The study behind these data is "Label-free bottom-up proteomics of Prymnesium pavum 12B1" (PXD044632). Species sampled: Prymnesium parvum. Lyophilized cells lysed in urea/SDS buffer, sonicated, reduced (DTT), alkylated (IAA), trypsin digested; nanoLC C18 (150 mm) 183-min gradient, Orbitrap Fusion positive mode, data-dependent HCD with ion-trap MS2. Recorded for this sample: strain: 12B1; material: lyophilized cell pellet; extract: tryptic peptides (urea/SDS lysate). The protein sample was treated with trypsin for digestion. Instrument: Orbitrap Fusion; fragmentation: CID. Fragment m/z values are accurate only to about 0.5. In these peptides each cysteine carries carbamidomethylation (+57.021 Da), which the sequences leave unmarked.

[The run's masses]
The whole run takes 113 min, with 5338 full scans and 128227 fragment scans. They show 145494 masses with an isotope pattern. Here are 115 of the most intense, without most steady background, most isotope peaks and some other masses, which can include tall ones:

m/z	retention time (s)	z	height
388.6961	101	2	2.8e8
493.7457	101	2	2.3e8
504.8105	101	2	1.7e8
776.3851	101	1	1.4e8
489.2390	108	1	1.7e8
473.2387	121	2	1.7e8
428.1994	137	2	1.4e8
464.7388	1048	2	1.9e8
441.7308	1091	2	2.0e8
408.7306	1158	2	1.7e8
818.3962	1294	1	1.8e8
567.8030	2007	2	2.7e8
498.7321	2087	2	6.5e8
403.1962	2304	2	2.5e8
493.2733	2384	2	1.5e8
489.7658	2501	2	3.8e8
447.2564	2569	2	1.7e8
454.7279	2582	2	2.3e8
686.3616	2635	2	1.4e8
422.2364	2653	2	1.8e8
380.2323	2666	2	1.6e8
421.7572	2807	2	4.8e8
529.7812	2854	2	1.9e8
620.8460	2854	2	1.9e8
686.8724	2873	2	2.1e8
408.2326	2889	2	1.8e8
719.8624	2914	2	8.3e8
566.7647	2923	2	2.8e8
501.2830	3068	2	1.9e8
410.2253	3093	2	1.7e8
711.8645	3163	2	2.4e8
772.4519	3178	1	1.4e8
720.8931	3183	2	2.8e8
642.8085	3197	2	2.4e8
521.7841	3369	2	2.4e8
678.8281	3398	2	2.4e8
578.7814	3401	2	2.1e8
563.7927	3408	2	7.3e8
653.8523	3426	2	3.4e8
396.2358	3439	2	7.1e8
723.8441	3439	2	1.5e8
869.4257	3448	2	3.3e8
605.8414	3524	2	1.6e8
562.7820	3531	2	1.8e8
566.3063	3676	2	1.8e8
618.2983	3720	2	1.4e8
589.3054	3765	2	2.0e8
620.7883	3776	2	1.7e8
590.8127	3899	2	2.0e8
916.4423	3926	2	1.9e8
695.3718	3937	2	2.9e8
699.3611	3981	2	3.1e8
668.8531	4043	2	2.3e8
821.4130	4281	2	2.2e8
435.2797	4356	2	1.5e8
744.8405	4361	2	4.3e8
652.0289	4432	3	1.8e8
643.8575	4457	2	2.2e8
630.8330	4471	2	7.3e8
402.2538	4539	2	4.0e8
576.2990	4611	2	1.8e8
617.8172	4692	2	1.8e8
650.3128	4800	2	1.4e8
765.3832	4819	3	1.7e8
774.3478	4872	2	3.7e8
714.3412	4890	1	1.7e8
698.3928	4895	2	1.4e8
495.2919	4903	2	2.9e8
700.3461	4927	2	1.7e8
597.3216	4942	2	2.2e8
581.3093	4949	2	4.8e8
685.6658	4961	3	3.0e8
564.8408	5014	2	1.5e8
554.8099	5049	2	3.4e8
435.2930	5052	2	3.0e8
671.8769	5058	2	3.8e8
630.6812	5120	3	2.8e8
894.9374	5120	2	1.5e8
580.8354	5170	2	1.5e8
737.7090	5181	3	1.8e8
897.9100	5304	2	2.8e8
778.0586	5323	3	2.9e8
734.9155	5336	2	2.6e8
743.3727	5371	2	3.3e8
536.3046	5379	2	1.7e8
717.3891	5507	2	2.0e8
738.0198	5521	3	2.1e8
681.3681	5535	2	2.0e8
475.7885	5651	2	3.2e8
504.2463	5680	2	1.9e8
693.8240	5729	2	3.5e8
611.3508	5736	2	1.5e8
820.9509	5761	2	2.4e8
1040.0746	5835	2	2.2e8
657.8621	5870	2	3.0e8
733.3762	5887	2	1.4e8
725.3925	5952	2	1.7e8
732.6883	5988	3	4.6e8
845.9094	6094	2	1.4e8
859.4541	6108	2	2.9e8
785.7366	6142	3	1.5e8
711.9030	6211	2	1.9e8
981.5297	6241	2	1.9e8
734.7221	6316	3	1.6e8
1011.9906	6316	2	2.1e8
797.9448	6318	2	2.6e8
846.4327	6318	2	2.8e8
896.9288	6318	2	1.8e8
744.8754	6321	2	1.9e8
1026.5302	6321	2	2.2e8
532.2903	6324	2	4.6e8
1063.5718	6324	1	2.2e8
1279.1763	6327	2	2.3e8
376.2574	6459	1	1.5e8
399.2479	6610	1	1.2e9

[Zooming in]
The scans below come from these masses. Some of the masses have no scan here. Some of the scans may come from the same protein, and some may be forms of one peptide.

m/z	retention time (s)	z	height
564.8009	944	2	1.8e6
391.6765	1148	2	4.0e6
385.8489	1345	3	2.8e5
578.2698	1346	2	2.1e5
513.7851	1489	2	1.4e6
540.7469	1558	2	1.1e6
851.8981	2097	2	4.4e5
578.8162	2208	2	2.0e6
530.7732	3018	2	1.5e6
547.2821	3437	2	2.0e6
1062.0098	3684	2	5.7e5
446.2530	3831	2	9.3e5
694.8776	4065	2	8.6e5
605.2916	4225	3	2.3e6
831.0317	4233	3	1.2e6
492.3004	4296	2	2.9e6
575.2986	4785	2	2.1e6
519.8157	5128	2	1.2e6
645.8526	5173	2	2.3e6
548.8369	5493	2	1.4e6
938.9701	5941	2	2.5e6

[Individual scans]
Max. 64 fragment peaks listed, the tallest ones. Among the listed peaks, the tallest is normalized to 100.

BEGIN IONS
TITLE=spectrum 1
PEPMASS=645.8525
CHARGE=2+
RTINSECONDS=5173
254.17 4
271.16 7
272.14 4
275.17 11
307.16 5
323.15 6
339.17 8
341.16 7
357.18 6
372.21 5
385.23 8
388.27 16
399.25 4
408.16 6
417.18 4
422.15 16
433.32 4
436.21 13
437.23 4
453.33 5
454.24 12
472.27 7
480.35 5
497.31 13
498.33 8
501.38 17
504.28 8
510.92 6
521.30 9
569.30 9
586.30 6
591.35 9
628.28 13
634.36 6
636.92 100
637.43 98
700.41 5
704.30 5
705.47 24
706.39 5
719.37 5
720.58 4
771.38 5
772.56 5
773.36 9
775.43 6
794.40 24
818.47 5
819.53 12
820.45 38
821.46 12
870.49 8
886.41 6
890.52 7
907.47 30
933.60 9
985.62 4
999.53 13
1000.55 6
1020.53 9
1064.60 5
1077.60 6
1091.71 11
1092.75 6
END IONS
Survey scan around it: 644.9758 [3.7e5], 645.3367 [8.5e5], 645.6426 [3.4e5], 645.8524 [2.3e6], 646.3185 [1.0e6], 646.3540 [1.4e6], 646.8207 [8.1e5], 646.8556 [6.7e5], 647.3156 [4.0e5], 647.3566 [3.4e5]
First choice: QAASLDGFLIQK
Confidence in the match: 99%
Competing matches: none found
From: Uncharacterized protein (AB1Y20_016408, A0AB34IF34)
Peaks accounted for: 275.17 (y2) | 388.27 (y3) | 501.38 (y4) | 705.47 (y6) | 820.45 (y7) | 933.60 (y8) | 1020.53 (y9) | 510.92 (y9²⁺) | 1091.71 (y10) | 271.16 (b3) | 586.30 (b6) | 254.17 (b3-NH3) | 341.16 (b4-NH3) | 453.33 (b5-H2O) | 454.24 (b5-NH3) | 569.30 (b6-NH3) | 773.36 (b8-NH3) | 886.41 (b9-NH3) | 999.53 (b10-NH3) | 636.92 (precursor-H2O²⁺) | 706.39 (y6+i) | 821.46 (y7+i) | 1000.55 (b10-NH3+i) | 1092.75 (y10+i)

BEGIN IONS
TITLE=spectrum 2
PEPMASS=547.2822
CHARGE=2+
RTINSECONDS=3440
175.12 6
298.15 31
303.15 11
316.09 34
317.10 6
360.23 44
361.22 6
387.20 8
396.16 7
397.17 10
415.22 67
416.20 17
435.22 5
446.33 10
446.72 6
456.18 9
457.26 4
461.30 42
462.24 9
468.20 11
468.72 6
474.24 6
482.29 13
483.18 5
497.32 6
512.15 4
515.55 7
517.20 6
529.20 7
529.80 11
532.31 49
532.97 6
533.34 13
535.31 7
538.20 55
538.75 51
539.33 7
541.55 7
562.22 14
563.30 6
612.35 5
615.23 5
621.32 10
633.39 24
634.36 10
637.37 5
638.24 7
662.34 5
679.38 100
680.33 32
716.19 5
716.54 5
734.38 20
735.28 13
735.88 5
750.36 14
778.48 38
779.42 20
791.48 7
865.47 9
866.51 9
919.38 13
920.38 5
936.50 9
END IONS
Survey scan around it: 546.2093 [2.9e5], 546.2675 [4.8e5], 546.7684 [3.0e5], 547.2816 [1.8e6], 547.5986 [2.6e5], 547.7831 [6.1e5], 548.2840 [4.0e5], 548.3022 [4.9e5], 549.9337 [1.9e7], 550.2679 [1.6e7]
First choice: DSIVFATGQR
Confidence in the match: 99%
Competing matches: none found
From: Uncharacterized protein (AB1Y20_016408, A0AB34IF34)
Peaks accounted for: 303.15 (y2) | 360.23 (y3) | 461.30 (y4) | 532.31 (y5) | 679.38 (y6) | 778.48 (y7) | 446.33 (y8²⁺) | 316.09 (b3) | 415.22 (b4) | 562.22 (b5) | 633.39 (b6) | 734.38 (b7) | 791.48 (b8) | 919.38 (b9) | 662.34 (y6-NH3) | 298.15 (b3-H2O) | 397.17 (b4-H2O) | 615.23 (b6-H2O) | 387.20 (a4) | 538.20 (precursor-H2O²⁺) | 361.22 (y3+i) | 416.20 (b4+i) | 462.24 (y4+i) | 563.30 (b5+i) | 634.36 (b6+i) | 680.33 (y6+i) | 779.42 (y7+i) | 920.38 (b9+i)

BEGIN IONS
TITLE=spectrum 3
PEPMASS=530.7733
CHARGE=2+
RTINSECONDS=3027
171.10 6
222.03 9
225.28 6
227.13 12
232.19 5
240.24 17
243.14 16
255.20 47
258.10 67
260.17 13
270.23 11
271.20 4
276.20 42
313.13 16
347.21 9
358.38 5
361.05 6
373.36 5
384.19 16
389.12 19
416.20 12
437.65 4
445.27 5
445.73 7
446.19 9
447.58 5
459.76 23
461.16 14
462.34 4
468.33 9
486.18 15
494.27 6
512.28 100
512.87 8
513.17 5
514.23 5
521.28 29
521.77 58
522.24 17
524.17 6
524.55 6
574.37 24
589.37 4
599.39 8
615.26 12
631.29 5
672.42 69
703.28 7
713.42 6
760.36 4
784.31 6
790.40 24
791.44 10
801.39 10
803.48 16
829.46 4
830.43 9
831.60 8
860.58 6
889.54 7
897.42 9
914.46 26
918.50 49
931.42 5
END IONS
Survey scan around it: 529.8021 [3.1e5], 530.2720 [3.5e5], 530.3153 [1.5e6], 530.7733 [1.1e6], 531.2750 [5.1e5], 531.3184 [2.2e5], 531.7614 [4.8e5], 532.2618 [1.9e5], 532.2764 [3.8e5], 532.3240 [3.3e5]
First choice: AADMGNQLLK
Confidence in the match: 99%
Competing matches: none found
From: Uncharacterized protein (AB1Y20_016408, A0AB34IF34)
Peaks accounted for: 260.17 (y2) | 373.36 (y3) | 615.26 (y5) | 672.42 (y6) | 803.48 (y7) | 918.50 (y8) | 459.76 (y8²⁺) | 258.10 (b3) | 389.12 (b4) | 446.19 (b5) | 801.39 (b8) | 914.46 (b9) | 243.14 (y2-NH3) | 784.31 (b8-NH3) | 897.42 (b9-NH3) | 521.77 (precursor-H2O²⁺)

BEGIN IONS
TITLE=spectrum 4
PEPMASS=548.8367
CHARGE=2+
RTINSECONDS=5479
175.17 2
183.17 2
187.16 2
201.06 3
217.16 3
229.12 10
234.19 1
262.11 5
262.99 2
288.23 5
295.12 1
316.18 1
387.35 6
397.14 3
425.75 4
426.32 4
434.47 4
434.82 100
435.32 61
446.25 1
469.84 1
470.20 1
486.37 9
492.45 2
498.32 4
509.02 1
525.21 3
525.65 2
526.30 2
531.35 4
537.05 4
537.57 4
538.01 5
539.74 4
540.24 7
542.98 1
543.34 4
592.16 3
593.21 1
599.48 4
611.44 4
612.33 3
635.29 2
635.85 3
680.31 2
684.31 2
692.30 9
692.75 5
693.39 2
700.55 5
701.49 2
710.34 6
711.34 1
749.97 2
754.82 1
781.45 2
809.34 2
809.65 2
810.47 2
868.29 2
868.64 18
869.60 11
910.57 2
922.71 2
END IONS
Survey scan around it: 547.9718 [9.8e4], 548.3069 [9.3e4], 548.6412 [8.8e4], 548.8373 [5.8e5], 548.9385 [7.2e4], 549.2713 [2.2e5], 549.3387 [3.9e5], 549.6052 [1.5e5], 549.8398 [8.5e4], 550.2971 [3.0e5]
First choice: LDPATLVVLR
Confidence in the match: 99%
Competing matches: none found
From: Uncharacterized protein (AB1Y20_016408, A0AB34IF34)
Peaks accounted for: 175.17 (y1) | 288.23 (y2) | 387.35 (y3) | 486.37 (y4) | 599.48 (y5) | 700.55 (y6) | 868.64 (y8) | 434.82 (y8²⁺) | 229.12 (b2) | 397.14 (b4) | 498.32 (b5) | 611.44 (b6) | 710.34 (b7) | 809.65 (b8) | 692.30 (b7-H2O) | 701.49 (y6+i) | 711.34 (b7+i) | 810.47 (b8+i) | 869.60 (y8+i)

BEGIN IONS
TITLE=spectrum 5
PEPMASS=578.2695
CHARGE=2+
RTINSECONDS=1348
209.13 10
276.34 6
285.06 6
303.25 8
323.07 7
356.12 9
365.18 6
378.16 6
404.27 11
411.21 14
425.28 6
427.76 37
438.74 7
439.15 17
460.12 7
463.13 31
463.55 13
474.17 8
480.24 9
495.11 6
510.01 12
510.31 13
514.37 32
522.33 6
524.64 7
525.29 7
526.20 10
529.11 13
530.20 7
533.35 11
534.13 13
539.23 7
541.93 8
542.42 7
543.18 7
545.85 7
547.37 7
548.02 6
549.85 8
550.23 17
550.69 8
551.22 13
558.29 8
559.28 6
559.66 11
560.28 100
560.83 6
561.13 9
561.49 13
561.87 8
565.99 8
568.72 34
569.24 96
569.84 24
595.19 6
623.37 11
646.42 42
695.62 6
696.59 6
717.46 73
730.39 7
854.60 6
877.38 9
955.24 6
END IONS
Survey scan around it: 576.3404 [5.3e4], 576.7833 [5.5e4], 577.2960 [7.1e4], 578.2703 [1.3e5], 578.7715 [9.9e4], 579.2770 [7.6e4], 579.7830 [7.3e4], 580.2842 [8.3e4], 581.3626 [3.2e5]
First choice: DDAHALETQR
Confidence in the match: 99%
Competing matches: none found
From: Nuclear protein MDM1 (AB1Y20_014480, A0AB34IDU3)
Peaks accounted for: 303.25 (y2) | 404.27 (y3) | 533.35 (y4) | 646.42 (y5) | 717.46 (y6) | 854.60 (y7) | 427.76 (y7²⁺) | 463.13 (y8²⁺) | 439.15 (b4) | 510.31 (b5) | 623.37 (b6) | 411.21 (a4) | 569.24 (precursor-H2O²⁺)

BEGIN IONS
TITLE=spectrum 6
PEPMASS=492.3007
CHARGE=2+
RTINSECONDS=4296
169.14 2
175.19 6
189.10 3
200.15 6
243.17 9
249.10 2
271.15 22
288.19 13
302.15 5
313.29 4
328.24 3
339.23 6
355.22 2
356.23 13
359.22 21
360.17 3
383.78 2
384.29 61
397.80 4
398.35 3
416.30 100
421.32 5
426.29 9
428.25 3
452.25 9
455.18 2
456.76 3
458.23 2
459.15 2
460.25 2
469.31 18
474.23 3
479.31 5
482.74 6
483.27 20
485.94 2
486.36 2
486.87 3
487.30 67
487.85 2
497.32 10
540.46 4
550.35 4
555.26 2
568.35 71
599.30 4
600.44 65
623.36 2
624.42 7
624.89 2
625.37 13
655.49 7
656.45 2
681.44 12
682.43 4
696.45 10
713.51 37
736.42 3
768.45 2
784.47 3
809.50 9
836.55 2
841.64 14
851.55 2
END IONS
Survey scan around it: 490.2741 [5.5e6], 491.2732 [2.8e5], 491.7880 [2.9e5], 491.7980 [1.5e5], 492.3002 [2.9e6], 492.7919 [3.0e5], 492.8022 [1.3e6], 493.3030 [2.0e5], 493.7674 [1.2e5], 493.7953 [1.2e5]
First choice: AAGALLAGALR
Confidence in the match: 99%
Competing matches: none found
From: Uncharacterized protein (AB1Y20_016408, A0AB34IF34)
Peaks accounted for: 175.19 (y1) | 288.19 (y2) | 359.22 (y3) | 416.30 (y4) | 487.30 (y5) | 600.44 (y6) | 713.51 (y7) | 784.47 (y8) | 841.64 (y9) | 421.32 (y9²⁺) | 200.15 (b3) | 271.15 (b4) | 384.29 (b5) | 497.32 (b6) | 568.35 (b7) | 625.37 (b8) | 696.45 (b9) | 809.50 (b10) | 398.35 (y4-H2O) | 479.31 (b6-H2O) | 550.35 (b7-H2O) | 243.17 (a4) | 356.23 (a5) | 469.31 (a6 or y5-H2O) | 483.27 (precursor-H2O²⁺) | 360.17 (y3+i)

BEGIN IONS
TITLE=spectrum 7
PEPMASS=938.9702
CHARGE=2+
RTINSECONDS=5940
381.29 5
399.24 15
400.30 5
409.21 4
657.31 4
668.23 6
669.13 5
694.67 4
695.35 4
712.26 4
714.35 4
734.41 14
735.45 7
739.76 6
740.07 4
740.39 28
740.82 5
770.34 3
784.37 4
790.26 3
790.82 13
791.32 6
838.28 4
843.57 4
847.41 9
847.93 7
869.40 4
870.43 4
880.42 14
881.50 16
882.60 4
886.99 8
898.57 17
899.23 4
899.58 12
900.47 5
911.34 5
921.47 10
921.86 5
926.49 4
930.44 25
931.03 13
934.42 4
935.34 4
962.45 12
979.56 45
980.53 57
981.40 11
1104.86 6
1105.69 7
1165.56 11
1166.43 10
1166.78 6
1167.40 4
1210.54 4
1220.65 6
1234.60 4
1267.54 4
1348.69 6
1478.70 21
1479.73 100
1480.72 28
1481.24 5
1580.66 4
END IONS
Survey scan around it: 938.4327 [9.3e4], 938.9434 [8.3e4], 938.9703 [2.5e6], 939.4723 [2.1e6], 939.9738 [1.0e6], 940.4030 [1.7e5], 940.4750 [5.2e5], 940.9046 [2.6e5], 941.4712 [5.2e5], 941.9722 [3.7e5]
First choice: LALTPDTWPVDSATAYR
Confidence in the match: 99%
Competing matches: none found
From: Uncharacterized protein (AB1Y20_016408, A0AB34IF34)
Peaks accounted for: 409.21 (y3) | 668.23 (y6) | 979.56 (y9) | 1165.56 (y10) | 1478.70 (y13) | 790.82 (y14²⁺) | 847.41 (y15²⁺) | 399.24 (b4) | 712.26 (b7) | 898.57 (b8) | 962.45 (y9-NH3) | 381.29 (b4-H2O) | 695.35 (b7-NH3) | 880.42 (b8-H2O) | 400.30 (b4+i) | 1166.43 (y10+i)

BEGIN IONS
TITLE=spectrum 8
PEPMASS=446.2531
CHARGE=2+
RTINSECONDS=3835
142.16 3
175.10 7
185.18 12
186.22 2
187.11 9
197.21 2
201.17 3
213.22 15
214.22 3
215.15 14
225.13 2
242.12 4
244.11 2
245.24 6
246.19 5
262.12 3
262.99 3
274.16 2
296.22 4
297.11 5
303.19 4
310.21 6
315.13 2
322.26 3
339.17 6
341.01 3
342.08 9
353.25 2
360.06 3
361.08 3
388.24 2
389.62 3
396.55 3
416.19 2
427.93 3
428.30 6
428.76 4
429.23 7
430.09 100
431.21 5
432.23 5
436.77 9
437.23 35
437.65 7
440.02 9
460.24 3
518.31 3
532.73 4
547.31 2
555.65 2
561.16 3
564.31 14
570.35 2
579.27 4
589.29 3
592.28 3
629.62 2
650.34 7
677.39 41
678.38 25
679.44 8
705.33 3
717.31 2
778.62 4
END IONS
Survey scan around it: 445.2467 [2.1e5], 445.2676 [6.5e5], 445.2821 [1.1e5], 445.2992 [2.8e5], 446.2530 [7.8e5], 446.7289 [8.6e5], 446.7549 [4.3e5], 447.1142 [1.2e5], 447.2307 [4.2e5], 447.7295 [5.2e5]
Relative to scan 2, this peptide measures about 202.06 Da lighter. Recurring here: that scan's y2. Moved by the same mass: that scan's b4 to 213.22 (b2 here), b8 to 589.29 (b6 here), b9 to 717.31 (b7 here).
First choice: IVFATGQR
Confidence in the match: 90%
Competing matches: none found
From: Uncharacterized protein (AB1Y20_016408, A0AB34IF34)
Peaks accounted for: 175.10 (y1) | 303.19 (y2) | 213.22 (b2) | 589.29 (b6) | 717.31 (b7) | 185.18 (a2) | 342.08 (y3-H2O or b3-H2O) | 437.23 (precursor-H2O²⁺)

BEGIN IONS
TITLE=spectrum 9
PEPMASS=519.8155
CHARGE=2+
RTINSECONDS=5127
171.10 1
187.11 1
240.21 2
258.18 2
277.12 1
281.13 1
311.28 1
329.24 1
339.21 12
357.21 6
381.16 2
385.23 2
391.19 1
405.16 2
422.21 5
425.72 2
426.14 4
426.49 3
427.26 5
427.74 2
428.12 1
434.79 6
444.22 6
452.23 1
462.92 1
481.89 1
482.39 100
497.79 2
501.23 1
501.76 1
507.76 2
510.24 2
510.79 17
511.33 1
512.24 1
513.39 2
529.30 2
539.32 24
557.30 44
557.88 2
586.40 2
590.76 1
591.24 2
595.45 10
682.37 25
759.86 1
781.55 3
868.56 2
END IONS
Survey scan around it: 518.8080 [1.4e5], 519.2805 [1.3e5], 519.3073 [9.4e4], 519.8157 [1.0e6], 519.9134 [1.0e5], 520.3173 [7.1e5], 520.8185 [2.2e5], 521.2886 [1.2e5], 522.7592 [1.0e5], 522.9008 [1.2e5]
First choice: GLSVSLPPLR
Confidence in the match: 99%
Competing matches: none found
From: Uncharacterized protein (AB1Y20_016408, A0AB34IF34)
Peaks accounted for: 482.39 (y4) | 595.45 (y5) | 682.37 (y6) | 781.55 (y7) | 868.56 (y8) | 434.79 (y8²⁺) | 258.18 (b3) | 357.21 (b4) | 444.22 (b5) | 557.30 (b6) | 240.21 (b3-H2O) | 339.21 (b4-H2O) | 427.26 (b5-NH3) | 539.32 (b6-H2O) | 529.30 (a6) | 510.79 (precursor-H2O²⁺)

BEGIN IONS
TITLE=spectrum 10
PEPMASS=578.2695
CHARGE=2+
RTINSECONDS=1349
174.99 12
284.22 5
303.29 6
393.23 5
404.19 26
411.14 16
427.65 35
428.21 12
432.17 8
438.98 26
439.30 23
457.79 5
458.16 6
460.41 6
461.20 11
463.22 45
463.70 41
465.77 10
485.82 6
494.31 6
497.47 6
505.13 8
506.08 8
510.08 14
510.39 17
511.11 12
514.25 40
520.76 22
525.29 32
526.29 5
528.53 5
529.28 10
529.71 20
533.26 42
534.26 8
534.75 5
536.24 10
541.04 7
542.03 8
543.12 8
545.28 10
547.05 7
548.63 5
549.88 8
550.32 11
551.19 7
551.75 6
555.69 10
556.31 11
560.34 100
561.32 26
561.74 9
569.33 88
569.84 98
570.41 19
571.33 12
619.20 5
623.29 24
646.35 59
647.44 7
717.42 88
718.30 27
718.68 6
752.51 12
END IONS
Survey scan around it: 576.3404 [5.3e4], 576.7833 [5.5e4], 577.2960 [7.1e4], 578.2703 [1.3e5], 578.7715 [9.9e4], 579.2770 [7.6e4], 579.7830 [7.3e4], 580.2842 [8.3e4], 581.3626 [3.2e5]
Same precursor as scan 5 and at about the same time. The peaks in common include scan 5's b4, b6, y2, y3, y4, y5, y6 and y8²⁺.
First choice: DDAHALETQR
Confidence in the match: 99%
Competing matches: none found
From: Nuclear protein MDM1 (AB1Y20_014480, A0AB34IDU3)
Peaks accounted for: 174.99 (y1) | 303.29 (y2) | 404.19 (y3) | 533.26 (y4) | 646.35 (y5) | 717.42 (y6) | 463.22 (y8²⁺) | 520.76 (y9²⁺) | 439.30 (b4) | 623.29 (b6) | 284.22 (b3-H2O) | 411.14 (a4) | 427.65 (y7²⁺ or b8²⁺) | 569.33 (precursor-H2O²⁺) | 534.26 (y4+i) | 647.44 (y5+i) | 718.30 (y6+i)

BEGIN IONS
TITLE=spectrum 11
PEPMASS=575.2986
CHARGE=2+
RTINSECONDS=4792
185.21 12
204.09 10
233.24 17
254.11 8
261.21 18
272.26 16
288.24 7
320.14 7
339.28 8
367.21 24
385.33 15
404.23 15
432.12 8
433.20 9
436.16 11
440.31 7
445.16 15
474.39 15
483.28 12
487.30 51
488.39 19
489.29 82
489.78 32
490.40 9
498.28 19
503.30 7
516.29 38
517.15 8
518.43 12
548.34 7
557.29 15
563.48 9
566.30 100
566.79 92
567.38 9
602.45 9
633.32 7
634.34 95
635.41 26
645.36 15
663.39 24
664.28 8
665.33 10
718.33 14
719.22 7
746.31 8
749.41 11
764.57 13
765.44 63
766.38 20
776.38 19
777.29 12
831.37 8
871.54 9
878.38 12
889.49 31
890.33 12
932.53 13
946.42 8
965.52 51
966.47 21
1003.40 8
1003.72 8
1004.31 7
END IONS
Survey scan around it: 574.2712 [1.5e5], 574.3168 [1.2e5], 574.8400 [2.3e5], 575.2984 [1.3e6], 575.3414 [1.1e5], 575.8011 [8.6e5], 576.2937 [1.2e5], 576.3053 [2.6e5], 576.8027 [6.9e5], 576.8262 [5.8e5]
First choice: LASLMFPADGK
Confidence in the match: 99%
Competing matches: none found
From: Uncharacterized protein (AB1Y20_016408, A0AB34IF34)
Peaks accounted for: 204.09 (y2) | 487.30 (y5) | 634.34 (y6) | 765.44 (y7) | 878.38 (y8) | 965.52 (y9) | 483.28 (y9²⁺) | 185.21 (b2) | 272.26 (b3) | 385.33 (b4) | 516.29 (b5) | 663.39 (b6) | 831.37 (b8) | 946.42 (b9) | 1003.40 (b10) | 254.11 (b3-H2O) | 367.21 (b4-H2O) | 498.28 (b5-H2O) | 645.36 (b6-H2O) | 566.30 (precursor-H2O²⁺) | 488.39 (y5+i) | 517.15 (b5+i) | 635.41 (y6+i) | 664.28 (b6+i) | 766.38 (y7+i) | 966.47 (y9+i)

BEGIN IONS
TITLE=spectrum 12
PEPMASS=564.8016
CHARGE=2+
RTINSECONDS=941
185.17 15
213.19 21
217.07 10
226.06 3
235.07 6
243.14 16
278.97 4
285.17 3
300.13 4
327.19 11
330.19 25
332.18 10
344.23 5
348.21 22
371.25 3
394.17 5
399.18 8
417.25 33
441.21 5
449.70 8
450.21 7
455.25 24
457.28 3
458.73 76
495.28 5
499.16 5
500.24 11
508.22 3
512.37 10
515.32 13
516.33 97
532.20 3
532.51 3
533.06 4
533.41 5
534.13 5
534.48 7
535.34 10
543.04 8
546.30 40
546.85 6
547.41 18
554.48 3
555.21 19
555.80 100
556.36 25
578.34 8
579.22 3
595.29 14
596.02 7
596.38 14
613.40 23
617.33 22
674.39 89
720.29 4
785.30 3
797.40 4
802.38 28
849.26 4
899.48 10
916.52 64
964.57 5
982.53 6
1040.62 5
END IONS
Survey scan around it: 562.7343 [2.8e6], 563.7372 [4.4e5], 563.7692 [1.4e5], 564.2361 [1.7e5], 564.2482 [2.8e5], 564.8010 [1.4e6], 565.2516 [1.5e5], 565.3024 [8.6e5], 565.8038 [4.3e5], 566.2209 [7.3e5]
First choice: VLNQGTPSGQK
Confidence in the match: 99%
Competing matches: none found
From: Lipid-binding serum glycoprotein N-terminal domain-containing protein (AB1Y20_018046, A0AB34JMC5)
Peaks accounted for: 332.18 (y3) | 516.33 (y5) | 617.33 (y6) | 674.39 (y7) | 802.38 (y8) | 916.52 (y9) | 458.73 (y9²⁺) | 515.32 (y10²⁺) | 213.19 (b2) | 327.19 (b3) | 455.25 (b4) | 512.37 (b5) | 613.40 (b6) | 797.40 (b8) | 982.53 (b10) | 785.30 (y8-NH3) | 899.48 (y9-NH3) | 449.70 (y9-H2O²⁺) | 495.28 (b5-NH3) | 595.29 (b6-H2O) | 964.57 (b10-H2O) | 185.17 (a2) | 555.80 (precursor-H2O²⁺)

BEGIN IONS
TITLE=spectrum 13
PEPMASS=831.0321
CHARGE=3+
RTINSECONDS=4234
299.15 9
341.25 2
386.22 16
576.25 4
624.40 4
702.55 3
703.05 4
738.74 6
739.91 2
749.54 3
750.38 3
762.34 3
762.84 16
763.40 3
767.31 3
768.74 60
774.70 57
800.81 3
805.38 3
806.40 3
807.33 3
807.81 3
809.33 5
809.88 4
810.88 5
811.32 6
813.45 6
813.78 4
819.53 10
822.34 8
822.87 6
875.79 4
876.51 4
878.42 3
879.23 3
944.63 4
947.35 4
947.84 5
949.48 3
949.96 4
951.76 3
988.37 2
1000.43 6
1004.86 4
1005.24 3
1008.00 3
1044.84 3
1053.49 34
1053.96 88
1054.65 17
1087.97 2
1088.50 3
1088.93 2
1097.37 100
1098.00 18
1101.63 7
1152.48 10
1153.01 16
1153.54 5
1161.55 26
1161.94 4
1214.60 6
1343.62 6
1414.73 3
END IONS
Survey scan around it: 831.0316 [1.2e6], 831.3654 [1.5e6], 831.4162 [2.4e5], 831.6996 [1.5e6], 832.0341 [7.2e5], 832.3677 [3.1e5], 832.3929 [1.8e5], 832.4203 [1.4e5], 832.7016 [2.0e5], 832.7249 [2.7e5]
First choice: AVQSPDGSTLNEHNYEGGWNGMK
Confidence in the match: 90%
Competing matches: none found
From: Uncharacterized protein (AB1Y20_016408, A0AB34IF34)
Peaks accounted for: 878.42 (y8) | 768.74 (y13²⁺) | 947.35 (y17²⁺) | 1004.86 (y18²⁺) | 1053.49 (y19²⁺) | 1097.37 (y20²⁺) | 774.70 (y21³⁺) | 299.15 (b3) | 386.22 (b4) | 1152.48 (y21-NH3²⁺ or y21-H2O²⁺)

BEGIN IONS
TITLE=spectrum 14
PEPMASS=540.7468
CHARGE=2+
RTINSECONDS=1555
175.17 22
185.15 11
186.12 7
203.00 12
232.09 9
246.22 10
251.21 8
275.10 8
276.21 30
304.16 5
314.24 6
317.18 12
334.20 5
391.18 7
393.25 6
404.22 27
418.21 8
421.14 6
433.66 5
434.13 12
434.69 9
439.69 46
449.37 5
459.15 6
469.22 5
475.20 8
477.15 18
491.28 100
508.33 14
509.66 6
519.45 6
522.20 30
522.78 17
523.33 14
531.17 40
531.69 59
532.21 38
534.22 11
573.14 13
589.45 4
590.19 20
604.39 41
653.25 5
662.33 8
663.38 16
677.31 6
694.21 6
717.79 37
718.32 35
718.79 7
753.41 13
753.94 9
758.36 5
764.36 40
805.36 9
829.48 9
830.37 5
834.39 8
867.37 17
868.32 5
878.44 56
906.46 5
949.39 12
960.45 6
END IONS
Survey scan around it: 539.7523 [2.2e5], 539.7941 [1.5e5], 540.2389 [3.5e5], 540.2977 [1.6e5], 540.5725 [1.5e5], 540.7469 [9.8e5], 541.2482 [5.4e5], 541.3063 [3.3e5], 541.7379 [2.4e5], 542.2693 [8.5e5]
First choice: MANCLSQTR
Confidence in the match: 99%
Competing matches: none found
From: Uncharacterized protein (AB1Y20_016408, A0AB34IF34)
Peaks accounted for: 175.17 (y1) | 276.21 (y2) | 404.22 (y3) | 491.28 (y4) | 246.22 (y4²⁺) | 604.39 (y5) | 764.36 (y6) | 878.44 (y7) | 439.69 (y7²⁺) | 949.39 (y8) | 475.20 (y8²⁺) | 203.00 (b2) | 317.18 (b3) | 477.15 (b4) | 590.19 (b5) | 677.31 (b6) | 805.36 (b7) | 906.46 (b8) | 185.15 (b2-H2O) | 459.15 (b4-H2O) | 573.14 (b5-NH3) | 531.69 (precursor-H2O²⁺)

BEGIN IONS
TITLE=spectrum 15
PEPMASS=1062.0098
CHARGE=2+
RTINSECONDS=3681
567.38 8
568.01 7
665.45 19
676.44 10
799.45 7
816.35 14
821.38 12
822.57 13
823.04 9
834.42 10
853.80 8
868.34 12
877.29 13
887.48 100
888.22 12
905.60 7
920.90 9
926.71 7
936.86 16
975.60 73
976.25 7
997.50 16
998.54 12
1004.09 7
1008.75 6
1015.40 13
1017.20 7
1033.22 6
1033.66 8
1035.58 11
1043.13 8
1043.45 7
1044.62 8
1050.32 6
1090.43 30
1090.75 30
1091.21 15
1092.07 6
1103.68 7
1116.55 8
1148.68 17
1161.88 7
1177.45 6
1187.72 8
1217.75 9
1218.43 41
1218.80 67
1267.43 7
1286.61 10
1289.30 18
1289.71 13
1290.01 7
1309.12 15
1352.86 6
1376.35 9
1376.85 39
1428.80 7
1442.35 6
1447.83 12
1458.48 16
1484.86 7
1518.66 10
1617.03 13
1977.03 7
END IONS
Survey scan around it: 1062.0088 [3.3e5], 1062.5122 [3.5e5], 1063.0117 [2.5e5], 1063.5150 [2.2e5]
First choice: SYVPSAAASAGADPNVSASSSVK
Confidence in the match: 99%
Competing matches: none found
From: Nuclear protein MDM1 (AB1Y20_014480, A0AB34IDU3)
Peaks accounted for: 665.45 (y7) | 975.60 (y10) | 1090.75 (y11) | 1161.88 (y12) | 1218.80 (y13) | 1289.71 (y14) | 1376.85 (y15) | 1447.83 (y16) | 1518.66 (y17) | 676.44 (b7) | 834.42 (b9) | 905.60 (b10) | 1033.66 (b12) | 1148.68 (b13) | 1617.03 (b18) | 1977.03 (b22) | 816.35 (b9-H2O) | 1015.40 (b12-H2O) | 1217.75 (a14) | 887.48 (b10-H2O or y20²⁺)

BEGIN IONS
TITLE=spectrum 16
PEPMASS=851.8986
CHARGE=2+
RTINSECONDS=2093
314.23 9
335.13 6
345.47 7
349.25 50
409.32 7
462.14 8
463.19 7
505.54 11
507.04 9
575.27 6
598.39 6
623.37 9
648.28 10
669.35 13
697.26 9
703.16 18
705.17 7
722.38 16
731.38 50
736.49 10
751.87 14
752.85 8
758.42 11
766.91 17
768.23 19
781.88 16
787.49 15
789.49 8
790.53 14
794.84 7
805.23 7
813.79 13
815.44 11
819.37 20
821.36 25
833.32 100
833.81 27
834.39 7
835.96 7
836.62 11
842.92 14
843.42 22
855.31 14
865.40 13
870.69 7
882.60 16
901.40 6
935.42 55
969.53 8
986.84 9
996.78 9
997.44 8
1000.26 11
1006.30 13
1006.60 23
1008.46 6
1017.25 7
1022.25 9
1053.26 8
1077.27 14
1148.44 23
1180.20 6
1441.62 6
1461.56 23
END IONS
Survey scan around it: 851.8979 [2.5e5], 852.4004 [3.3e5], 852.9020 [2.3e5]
First choice: VAAPSEAAANSNDGVSSR
Confidence in the match: 99%
Competing matches: none found
From: Nuclear protein MDM1 (AB1Y20_014480, A0AB34IDU3)
Peaks accounted for: 349.25 (y3) | 821.36 (y8) | 935.42 (y9) | 1006.60 (y10) | 1077.27 (y11) | 1148.44 (y12) | 1461.56 (y15) | 731.38 (y15²⁺) | 766.91 (y16²⁺) | 697.26 (b8) | 768.23 (b9) | 882.60 (b10) | 969.53 (b11) | 1441.62 (b16) | 865.40 (b10-NH3) | 598.39 (a7) | 669.35 (a8) | 842.92 (precursor-H2O²⁺)

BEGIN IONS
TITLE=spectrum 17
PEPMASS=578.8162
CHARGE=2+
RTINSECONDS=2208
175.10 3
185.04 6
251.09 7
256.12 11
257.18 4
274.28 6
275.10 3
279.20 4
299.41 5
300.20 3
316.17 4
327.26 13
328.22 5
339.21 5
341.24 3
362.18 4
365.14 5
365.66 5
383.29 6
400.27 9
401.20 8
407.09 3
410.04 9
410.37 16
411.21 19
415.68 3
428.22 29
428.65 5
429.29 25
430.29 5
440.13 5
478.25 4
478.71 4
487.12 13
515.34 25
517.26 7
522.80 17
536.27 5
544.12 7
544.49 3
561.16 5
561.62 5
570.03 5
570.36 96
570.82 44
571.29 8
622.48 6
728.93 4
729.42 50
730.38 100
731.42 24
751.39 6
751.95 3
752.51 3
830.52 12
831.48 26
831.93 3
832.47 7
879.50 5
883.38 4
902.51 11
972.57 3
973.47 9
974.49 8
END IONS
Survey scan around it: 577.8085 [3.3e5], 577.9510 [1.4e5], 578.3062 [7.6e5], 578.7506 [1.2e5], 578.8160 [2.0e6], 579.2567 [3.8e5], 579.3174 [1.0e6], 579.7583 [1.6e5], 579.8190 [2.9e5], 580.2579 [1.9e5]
First choice: LAAATPGTAEVR
Confidence in the match: 99%
Competing matches: none found
From: Uncharacterized protein (AB1Y20_016408, A0AB34IF34)
Peaks accounted for: 175.10 (y1) | 274.28 (y2) | 729.42 (y7) | 830.52 (y8) | 972.57 (y10) | 487.12 (y10²⁺) | 256.12 (b3) | 327.26 (b4) | 428.22 (b5) | 883.38 (b10) | 410.37 (b5-H2O) | 411.21 (b5-NH3) | 400.27 (a5)

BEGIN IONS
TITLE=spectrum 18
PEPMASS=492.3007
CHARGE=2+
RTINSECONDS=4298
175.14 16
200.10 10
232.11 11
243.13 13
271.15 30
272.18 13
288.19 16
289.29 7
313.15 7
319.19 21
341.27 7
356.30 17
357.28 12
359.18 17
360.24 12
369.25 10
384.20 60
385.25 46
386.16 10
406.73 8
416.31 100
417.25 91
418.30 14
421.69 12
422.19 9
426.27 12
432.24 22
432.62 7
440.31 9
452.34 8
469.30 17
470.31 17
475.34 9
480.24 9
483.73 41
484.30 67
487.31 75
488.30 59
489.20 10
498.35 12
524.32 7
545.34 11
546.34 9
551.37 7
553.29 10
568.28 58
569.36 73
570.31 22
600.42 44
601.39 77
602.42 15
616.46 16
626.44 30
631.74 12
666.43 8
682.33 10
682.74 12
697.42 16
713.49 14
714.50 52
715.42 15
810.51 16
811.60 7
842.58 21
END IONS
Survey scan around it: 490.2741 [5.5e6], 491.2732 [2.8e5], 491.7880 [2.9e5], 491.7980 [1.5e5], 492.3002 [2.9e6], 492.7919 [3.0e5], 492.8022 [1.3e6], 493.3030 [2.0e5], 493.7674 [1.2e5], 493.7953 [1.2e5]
The same precursor as scan 6 and at about the same time. Shared peaks include scan 6's b7, y1, y2, y3, y4, y5, y6 and y7.
First choice: AAGALLAGALR
Confidence in the match: 99%
Competing matches: none found
From: Uncharacterized protein (AB1Y20_016408, A0AB34IF34)
Peaks accounted for: 175.14 (y1) | 288.19 (y2) | 359.18 (y3) | 416.31 (y4) | 487.31 (y5) | 600.42 (y6) | 713.49 (y7) | 200.10 (b3) | 271.15 (b4) | 384.20 (b5) | 568.28 (b7) | 341.27 (y3-H2O) | 551.37 (b7-NH3) | 243.13 (a4) | 469.30 (a6 or y5-H2O)

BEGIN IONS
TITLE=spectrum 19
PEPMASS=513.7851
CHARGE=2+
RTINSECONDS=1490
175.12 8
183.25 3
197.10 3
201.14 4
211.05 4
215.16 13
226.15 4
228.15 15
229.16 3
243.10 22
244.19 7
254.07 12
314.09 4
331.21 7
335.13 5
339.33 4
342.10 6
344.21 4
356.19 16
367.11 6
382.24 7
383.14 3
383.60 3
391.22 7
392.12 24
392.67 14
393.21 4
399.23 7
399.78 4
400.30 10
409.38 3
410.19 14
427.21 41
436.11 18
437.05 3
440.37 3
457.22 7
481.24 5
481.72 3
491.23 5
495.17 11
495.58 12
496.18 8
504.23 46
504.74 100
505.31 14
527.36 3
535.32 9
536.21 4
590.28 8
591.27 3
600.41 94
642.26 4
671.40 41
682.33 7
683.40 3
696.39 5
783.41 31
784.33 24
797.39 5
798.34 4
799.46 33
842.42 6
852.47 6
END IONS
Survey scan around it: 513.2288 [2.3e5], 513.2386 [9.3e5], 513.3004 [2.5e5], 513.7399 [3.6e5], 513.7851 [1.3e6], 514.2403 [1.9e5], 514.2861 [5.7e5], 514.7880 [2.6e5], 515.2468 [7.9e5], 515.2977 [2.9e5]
First choice: LNQAPTAGVR
Confidence in the match: 99%
Competing matches: none found
From: Nuclear protein MDM1 (AB1Y20_014480, A0AB34IDU3)
Peaks accounted for: 175.12 (y1) | 331.21 (y3) | 600.41 (y6) | 671.40 (y7) | 799.46 (y8) | 400.30 (y8²⁺) | 457.22 (y9²⁺) | 228.15 (b2) | 356.19 (b3) | 427.21 (b4) | 696.39 (b7) | 852.47 (b9) | 211.05 (b2-NH3) | 339.33 (b3-NH3) | 410.19 (b4-NH3) | 399.23 (a4) | 504.74 (precursor-H2O²⁺)

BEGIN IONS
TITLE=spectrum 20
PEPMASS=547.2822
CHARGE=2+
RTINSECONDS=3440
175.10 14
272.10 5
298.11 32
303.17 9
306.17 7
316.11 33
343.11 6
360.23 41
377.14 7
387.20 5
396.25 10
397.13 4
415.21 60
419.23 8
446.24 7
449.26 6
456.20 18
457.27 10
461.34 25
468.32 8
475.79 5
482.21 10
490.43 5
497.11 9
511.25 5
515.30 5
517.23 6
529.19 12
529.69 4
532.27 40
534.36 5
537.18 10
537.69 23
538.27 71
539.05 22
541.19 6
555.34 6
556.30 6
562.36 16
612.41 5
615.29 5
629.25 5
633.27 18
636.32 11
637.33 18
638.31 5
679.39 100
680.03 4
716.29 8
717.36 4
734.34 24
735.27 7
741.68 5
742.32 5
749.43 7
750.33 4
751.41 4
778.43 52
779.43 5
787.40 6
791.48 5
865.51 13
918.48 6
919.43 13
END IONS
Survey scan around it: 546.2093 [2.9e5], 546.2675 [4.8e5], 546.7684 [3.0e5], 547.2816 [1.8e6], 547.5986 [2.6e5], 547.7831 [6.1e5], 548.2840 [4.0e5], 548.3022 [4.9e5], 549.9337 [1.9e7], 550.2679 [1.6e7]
Same precursor as scan 2 and at about the same time. Recurring here: scan 2's b9, y2, y3, y4, y5, y6, y7 and y8²⁺.
First choice: DSIVFATGQR
Confidence in the match: 99%
Competing matches: none found
From: Uncharacterized protein (AB1Y20_016408, A0AB34IF34)
Peaks accounted for: 303.17 (y2) | 360.23 (y3) | 461.34 (y4) | 532.27 (y5) | 679.39 (y6) | 778.43 (y7) | 446.24 (y8²⁺) | 316.11 (b3) | 415.21 (b4) | 562.36 (b5) | 633.27 (b6) | 734.34 (b7) | 791.48 (b8) | 919.43 (b9) | 343.11 (y3-NH3) | 515.30 (y5-NH3) | 298.11 (b3-H2O) | 615.29 (b6-H2O) | 716.29 (b7-H2O) | 387.20 (a4) | 175.10 (y1 or a2) | 538.27 (precursor-H2O²⁺) | 717.36 (b7-H2O+i) | 735.27 (b7+i) | 779.43 (y7+i)

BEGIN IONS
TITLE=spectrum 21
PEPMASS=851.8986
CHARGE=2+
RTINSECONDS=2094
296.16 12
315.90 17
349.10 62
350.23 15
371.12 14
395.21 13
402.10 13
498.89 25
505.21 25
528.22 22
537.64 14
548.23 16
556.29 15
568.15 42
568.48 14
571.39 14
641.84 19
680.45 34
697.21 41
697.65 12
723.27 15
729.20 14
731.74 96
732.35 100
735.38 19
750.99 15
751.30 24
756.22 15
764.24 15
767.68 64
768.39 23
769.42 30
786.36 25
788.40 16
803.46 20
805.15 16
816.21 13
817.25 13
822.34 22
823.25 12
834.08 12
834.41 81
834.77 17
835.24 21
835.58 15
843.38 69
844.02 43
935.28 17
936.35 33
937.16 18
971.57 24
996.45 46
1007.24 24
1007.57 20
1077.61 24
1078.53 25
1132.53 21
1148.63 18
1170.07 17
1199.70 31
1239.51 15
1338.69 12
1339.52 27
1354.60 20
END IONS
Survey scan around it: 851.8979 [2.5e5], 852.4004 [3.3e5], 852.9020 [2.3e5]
The same precursor as scan 16 and at about the same time. Shared peaks include scan 16's b8, b9, y3, y9, y11, y12 and y15²⁺.
First choice: VAAPSEAAANSNDGVSSR
Confidence in the match: 90%
Competing matches: none found
From: Nuclear protein MDM1 (AB1Y20_014480, A0AB34IDU3)
Peaks accounted for: 349.10 (y3) | 505.21 (y5) | 935.28 (y9) | 1077.61 (y11) | 1148.63 (y12) | 731.74 (y15²⁺) | 697.21 (b8) | 768.39 (b9) | 1354.60 (b15) | 350.23 (y3+i)

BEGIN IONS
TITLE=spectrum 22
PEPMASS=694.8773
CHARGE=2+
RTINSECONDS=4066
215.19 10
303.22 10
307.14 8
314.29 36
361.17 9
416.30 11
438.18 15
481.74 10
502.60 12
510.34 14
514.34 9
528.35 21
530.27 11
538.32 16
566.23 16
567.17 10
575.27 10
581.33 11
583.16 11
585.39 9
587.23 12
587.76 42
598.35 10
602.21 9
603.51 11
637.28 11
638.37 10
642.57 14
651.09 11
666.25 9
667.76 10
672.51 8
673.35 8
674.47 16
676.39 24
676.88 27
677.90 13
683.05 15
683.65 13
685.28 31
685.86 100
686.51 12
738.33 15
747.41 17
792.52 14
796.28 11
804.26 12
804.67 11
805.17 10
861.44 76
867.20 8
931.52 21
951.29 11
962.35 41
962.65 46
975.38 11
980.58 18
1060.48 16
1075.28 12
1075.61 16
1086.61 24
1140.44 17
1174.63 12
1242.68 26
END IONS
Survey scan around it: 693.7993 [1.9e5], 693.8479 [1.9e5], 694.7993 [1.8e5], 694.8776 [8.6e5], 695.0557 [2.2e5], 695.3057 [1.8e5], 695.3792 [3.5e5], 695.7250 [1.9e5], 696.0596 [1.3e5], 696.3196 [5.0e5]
First choice: TIVITGGCGNLGVK
Confidence in the match: 99%
Competing matches: none found
From: NAD-dependent epimerase/dehydratase domain-containing protein (AB1Y20_001717, A0AB34KD96)
Peaks accounted for: 303.22 (y3) | 416.30 (y4) | 530.27 (y5) | 747.41 (y7) | 861.44 (y9) | 962.65 (y10) | 481.74 (y10²⁺) | 1075.61 (y11) | 538.32 (y11²⁺) | 1174.63 (y12) | 587.76 (y12²⁺) | 215.19 (b2) | 314.29 (b3) | 528.35 (b5) | 585.39 (b6) | 1086.61 (b11) | 1242.68 (b13) | 510.34 (b5-H2O) | 685.86 (precursor-H2O²⁺)

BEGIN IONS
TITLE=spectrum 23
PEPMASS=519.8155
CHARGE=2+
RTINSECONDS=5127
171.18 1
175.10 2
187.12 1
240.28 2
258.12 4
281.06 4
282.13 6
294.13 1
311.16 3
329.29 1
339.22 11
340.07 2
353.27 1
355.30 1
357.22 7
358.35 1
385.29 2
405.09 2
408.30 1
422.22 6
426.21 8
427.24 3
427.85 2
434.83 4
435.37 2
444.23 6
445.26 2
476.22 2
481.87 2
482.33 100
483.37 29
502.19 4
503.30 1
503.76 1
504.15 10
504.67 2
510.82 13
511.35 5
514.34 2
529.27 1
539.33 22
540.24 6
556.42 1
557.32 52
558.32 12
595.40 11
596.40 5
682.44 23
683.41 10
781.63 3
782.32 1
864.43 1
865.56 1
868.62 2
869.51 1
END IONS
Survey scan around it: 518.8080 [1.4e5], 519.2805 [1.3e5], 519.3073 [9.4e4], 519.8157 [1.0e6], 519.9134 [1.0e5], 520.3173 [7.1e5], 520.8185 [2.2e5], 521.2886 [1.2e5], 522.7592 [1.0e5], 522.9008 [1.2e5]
Same precursor as scan 9 and at about the same time. The peaks in common include scan 9's b5, b6, y4, y5, y6, y7, y8 and y8²⁺.
First choice: GLSVSLPPLR
Confidence in the match: 99%
Competing matches: none found
From: Uncharacterized protein (AB1Y20_016408, A0AB34IF34)
Peaks accounted for: 482.33 (y4) | 595.40 (y5) | 682.44 (y6) | 781.63 (y7) | 868.62 (y8) | 434.83 (y8²⁺) | 258.12 (b3) | 357.22 (b4) | 444.23 (b5) | 557.32 (b6) | 339.22 (b4-H2O) | 426.21 (b5-H2O) | 539.33 (b6-H2O) | 510.82 (precursor-H2O²⁺) | 358.35 (b4+i) | 445.26 (b5+i) | 483.37 (y4+i) | 540.24 (b6-H2O+i) | 558.32 (b6+i) | 596.40 (y5+i) | 683.41 (y6+i) | 869.51 (y8+i)

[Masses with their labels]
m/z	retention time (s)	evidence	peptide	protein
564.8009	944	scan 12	VLNQGTPSGQK	Lipid-binding serum glycoprotein N-terminal domain-containing protein (A0AB34JMC5)
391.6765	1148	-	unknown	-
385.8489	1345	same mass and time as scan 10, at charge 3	DDAHALETQR	Nuclear protein MDM1 (A0AB34IDU3)
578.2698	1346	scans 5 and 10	DDAHALETQR	Nuclear protein MDM1 (A0AB34IDU3)
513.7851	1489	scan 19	LNQAPTAGVR	Nuclear protein MDM1 (A0AB34IDU3)
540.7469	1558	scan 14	MANCLSQTR	Uncharacterized protein (A0AB34IF34)
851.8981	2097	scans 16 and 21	VAAPSEAAANSNDGVSSR	Nuclear protein MDM1 (A0AB34IDU3)
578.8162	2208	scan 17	LAAATPGTAEVR	Uncharacterized protein (A0AB34IF34)
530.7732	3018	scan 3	AADMGNQLLK	Uncharacterized protein (A0AB34IF34)
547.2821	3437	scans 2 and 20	DSIVFATGQR	Uncharacterized protein (A0AB34IF34)
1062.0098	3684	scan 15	SYVPSAAASAGADPNVSASSSVK	Nuclear protein MDM1 (A0AB34IDU3)
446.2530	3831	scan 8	IVFATGQR	Uncharacterized protein (A0AB34IF34)
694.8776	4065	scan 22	TIVITGGCGNLGVK	NAD-dependent epimerase/dehydratase domain-containing protein (A0AB34KD96)
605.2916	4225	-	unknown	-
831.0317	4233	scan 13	AVQSPDGSTLNEHNYEGGWNGMK	Uncharacterized protein (A0AB34IF34)
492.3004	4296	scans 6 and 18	AAGALLAGALR	Uncharacterized protein (A0AB34IF34)
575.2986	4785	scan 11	LASLMFPADGK	Uncharacterized protein (A0AB34IF34)
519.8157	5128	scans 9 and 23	GLSVSLPPLR	Uncharacterized protein (A0AB34IF34)
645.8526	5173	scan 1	QAASLDGFLIQK	Uncharacterized protein (A0AB34IF34)
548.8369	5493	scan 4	LDPATLVVLR	Uncharacterized protein (A0AB34IF34)
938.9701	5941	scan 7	LALTPDTWPVDSATAYR	Uncharacterized protein (A0AB34IF34)

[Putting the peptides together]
- Scans 1, 2, 3, 4, 6, 7, 8, 9, 11, 13, 14, 17, 18, 20 and 23: 12 peptides of Uncharacterized protein (AB1Y20_016408, A0AB34IF34). These scans cover residues 36-47, 49-59, 342-351, 432-441, 585-601, 614-624, 637-646, 704-725, 812-834 and 963-971 of its 1120 residues.
- Scans 5, 10, 15, 16, 19 and 21: 4 peptides of Nuclear protein MDM1 (AB1Y20_014480, A0AB34IDU3). These scans cover residues 219-228, 252-261 and 365-405 of its 440 residues.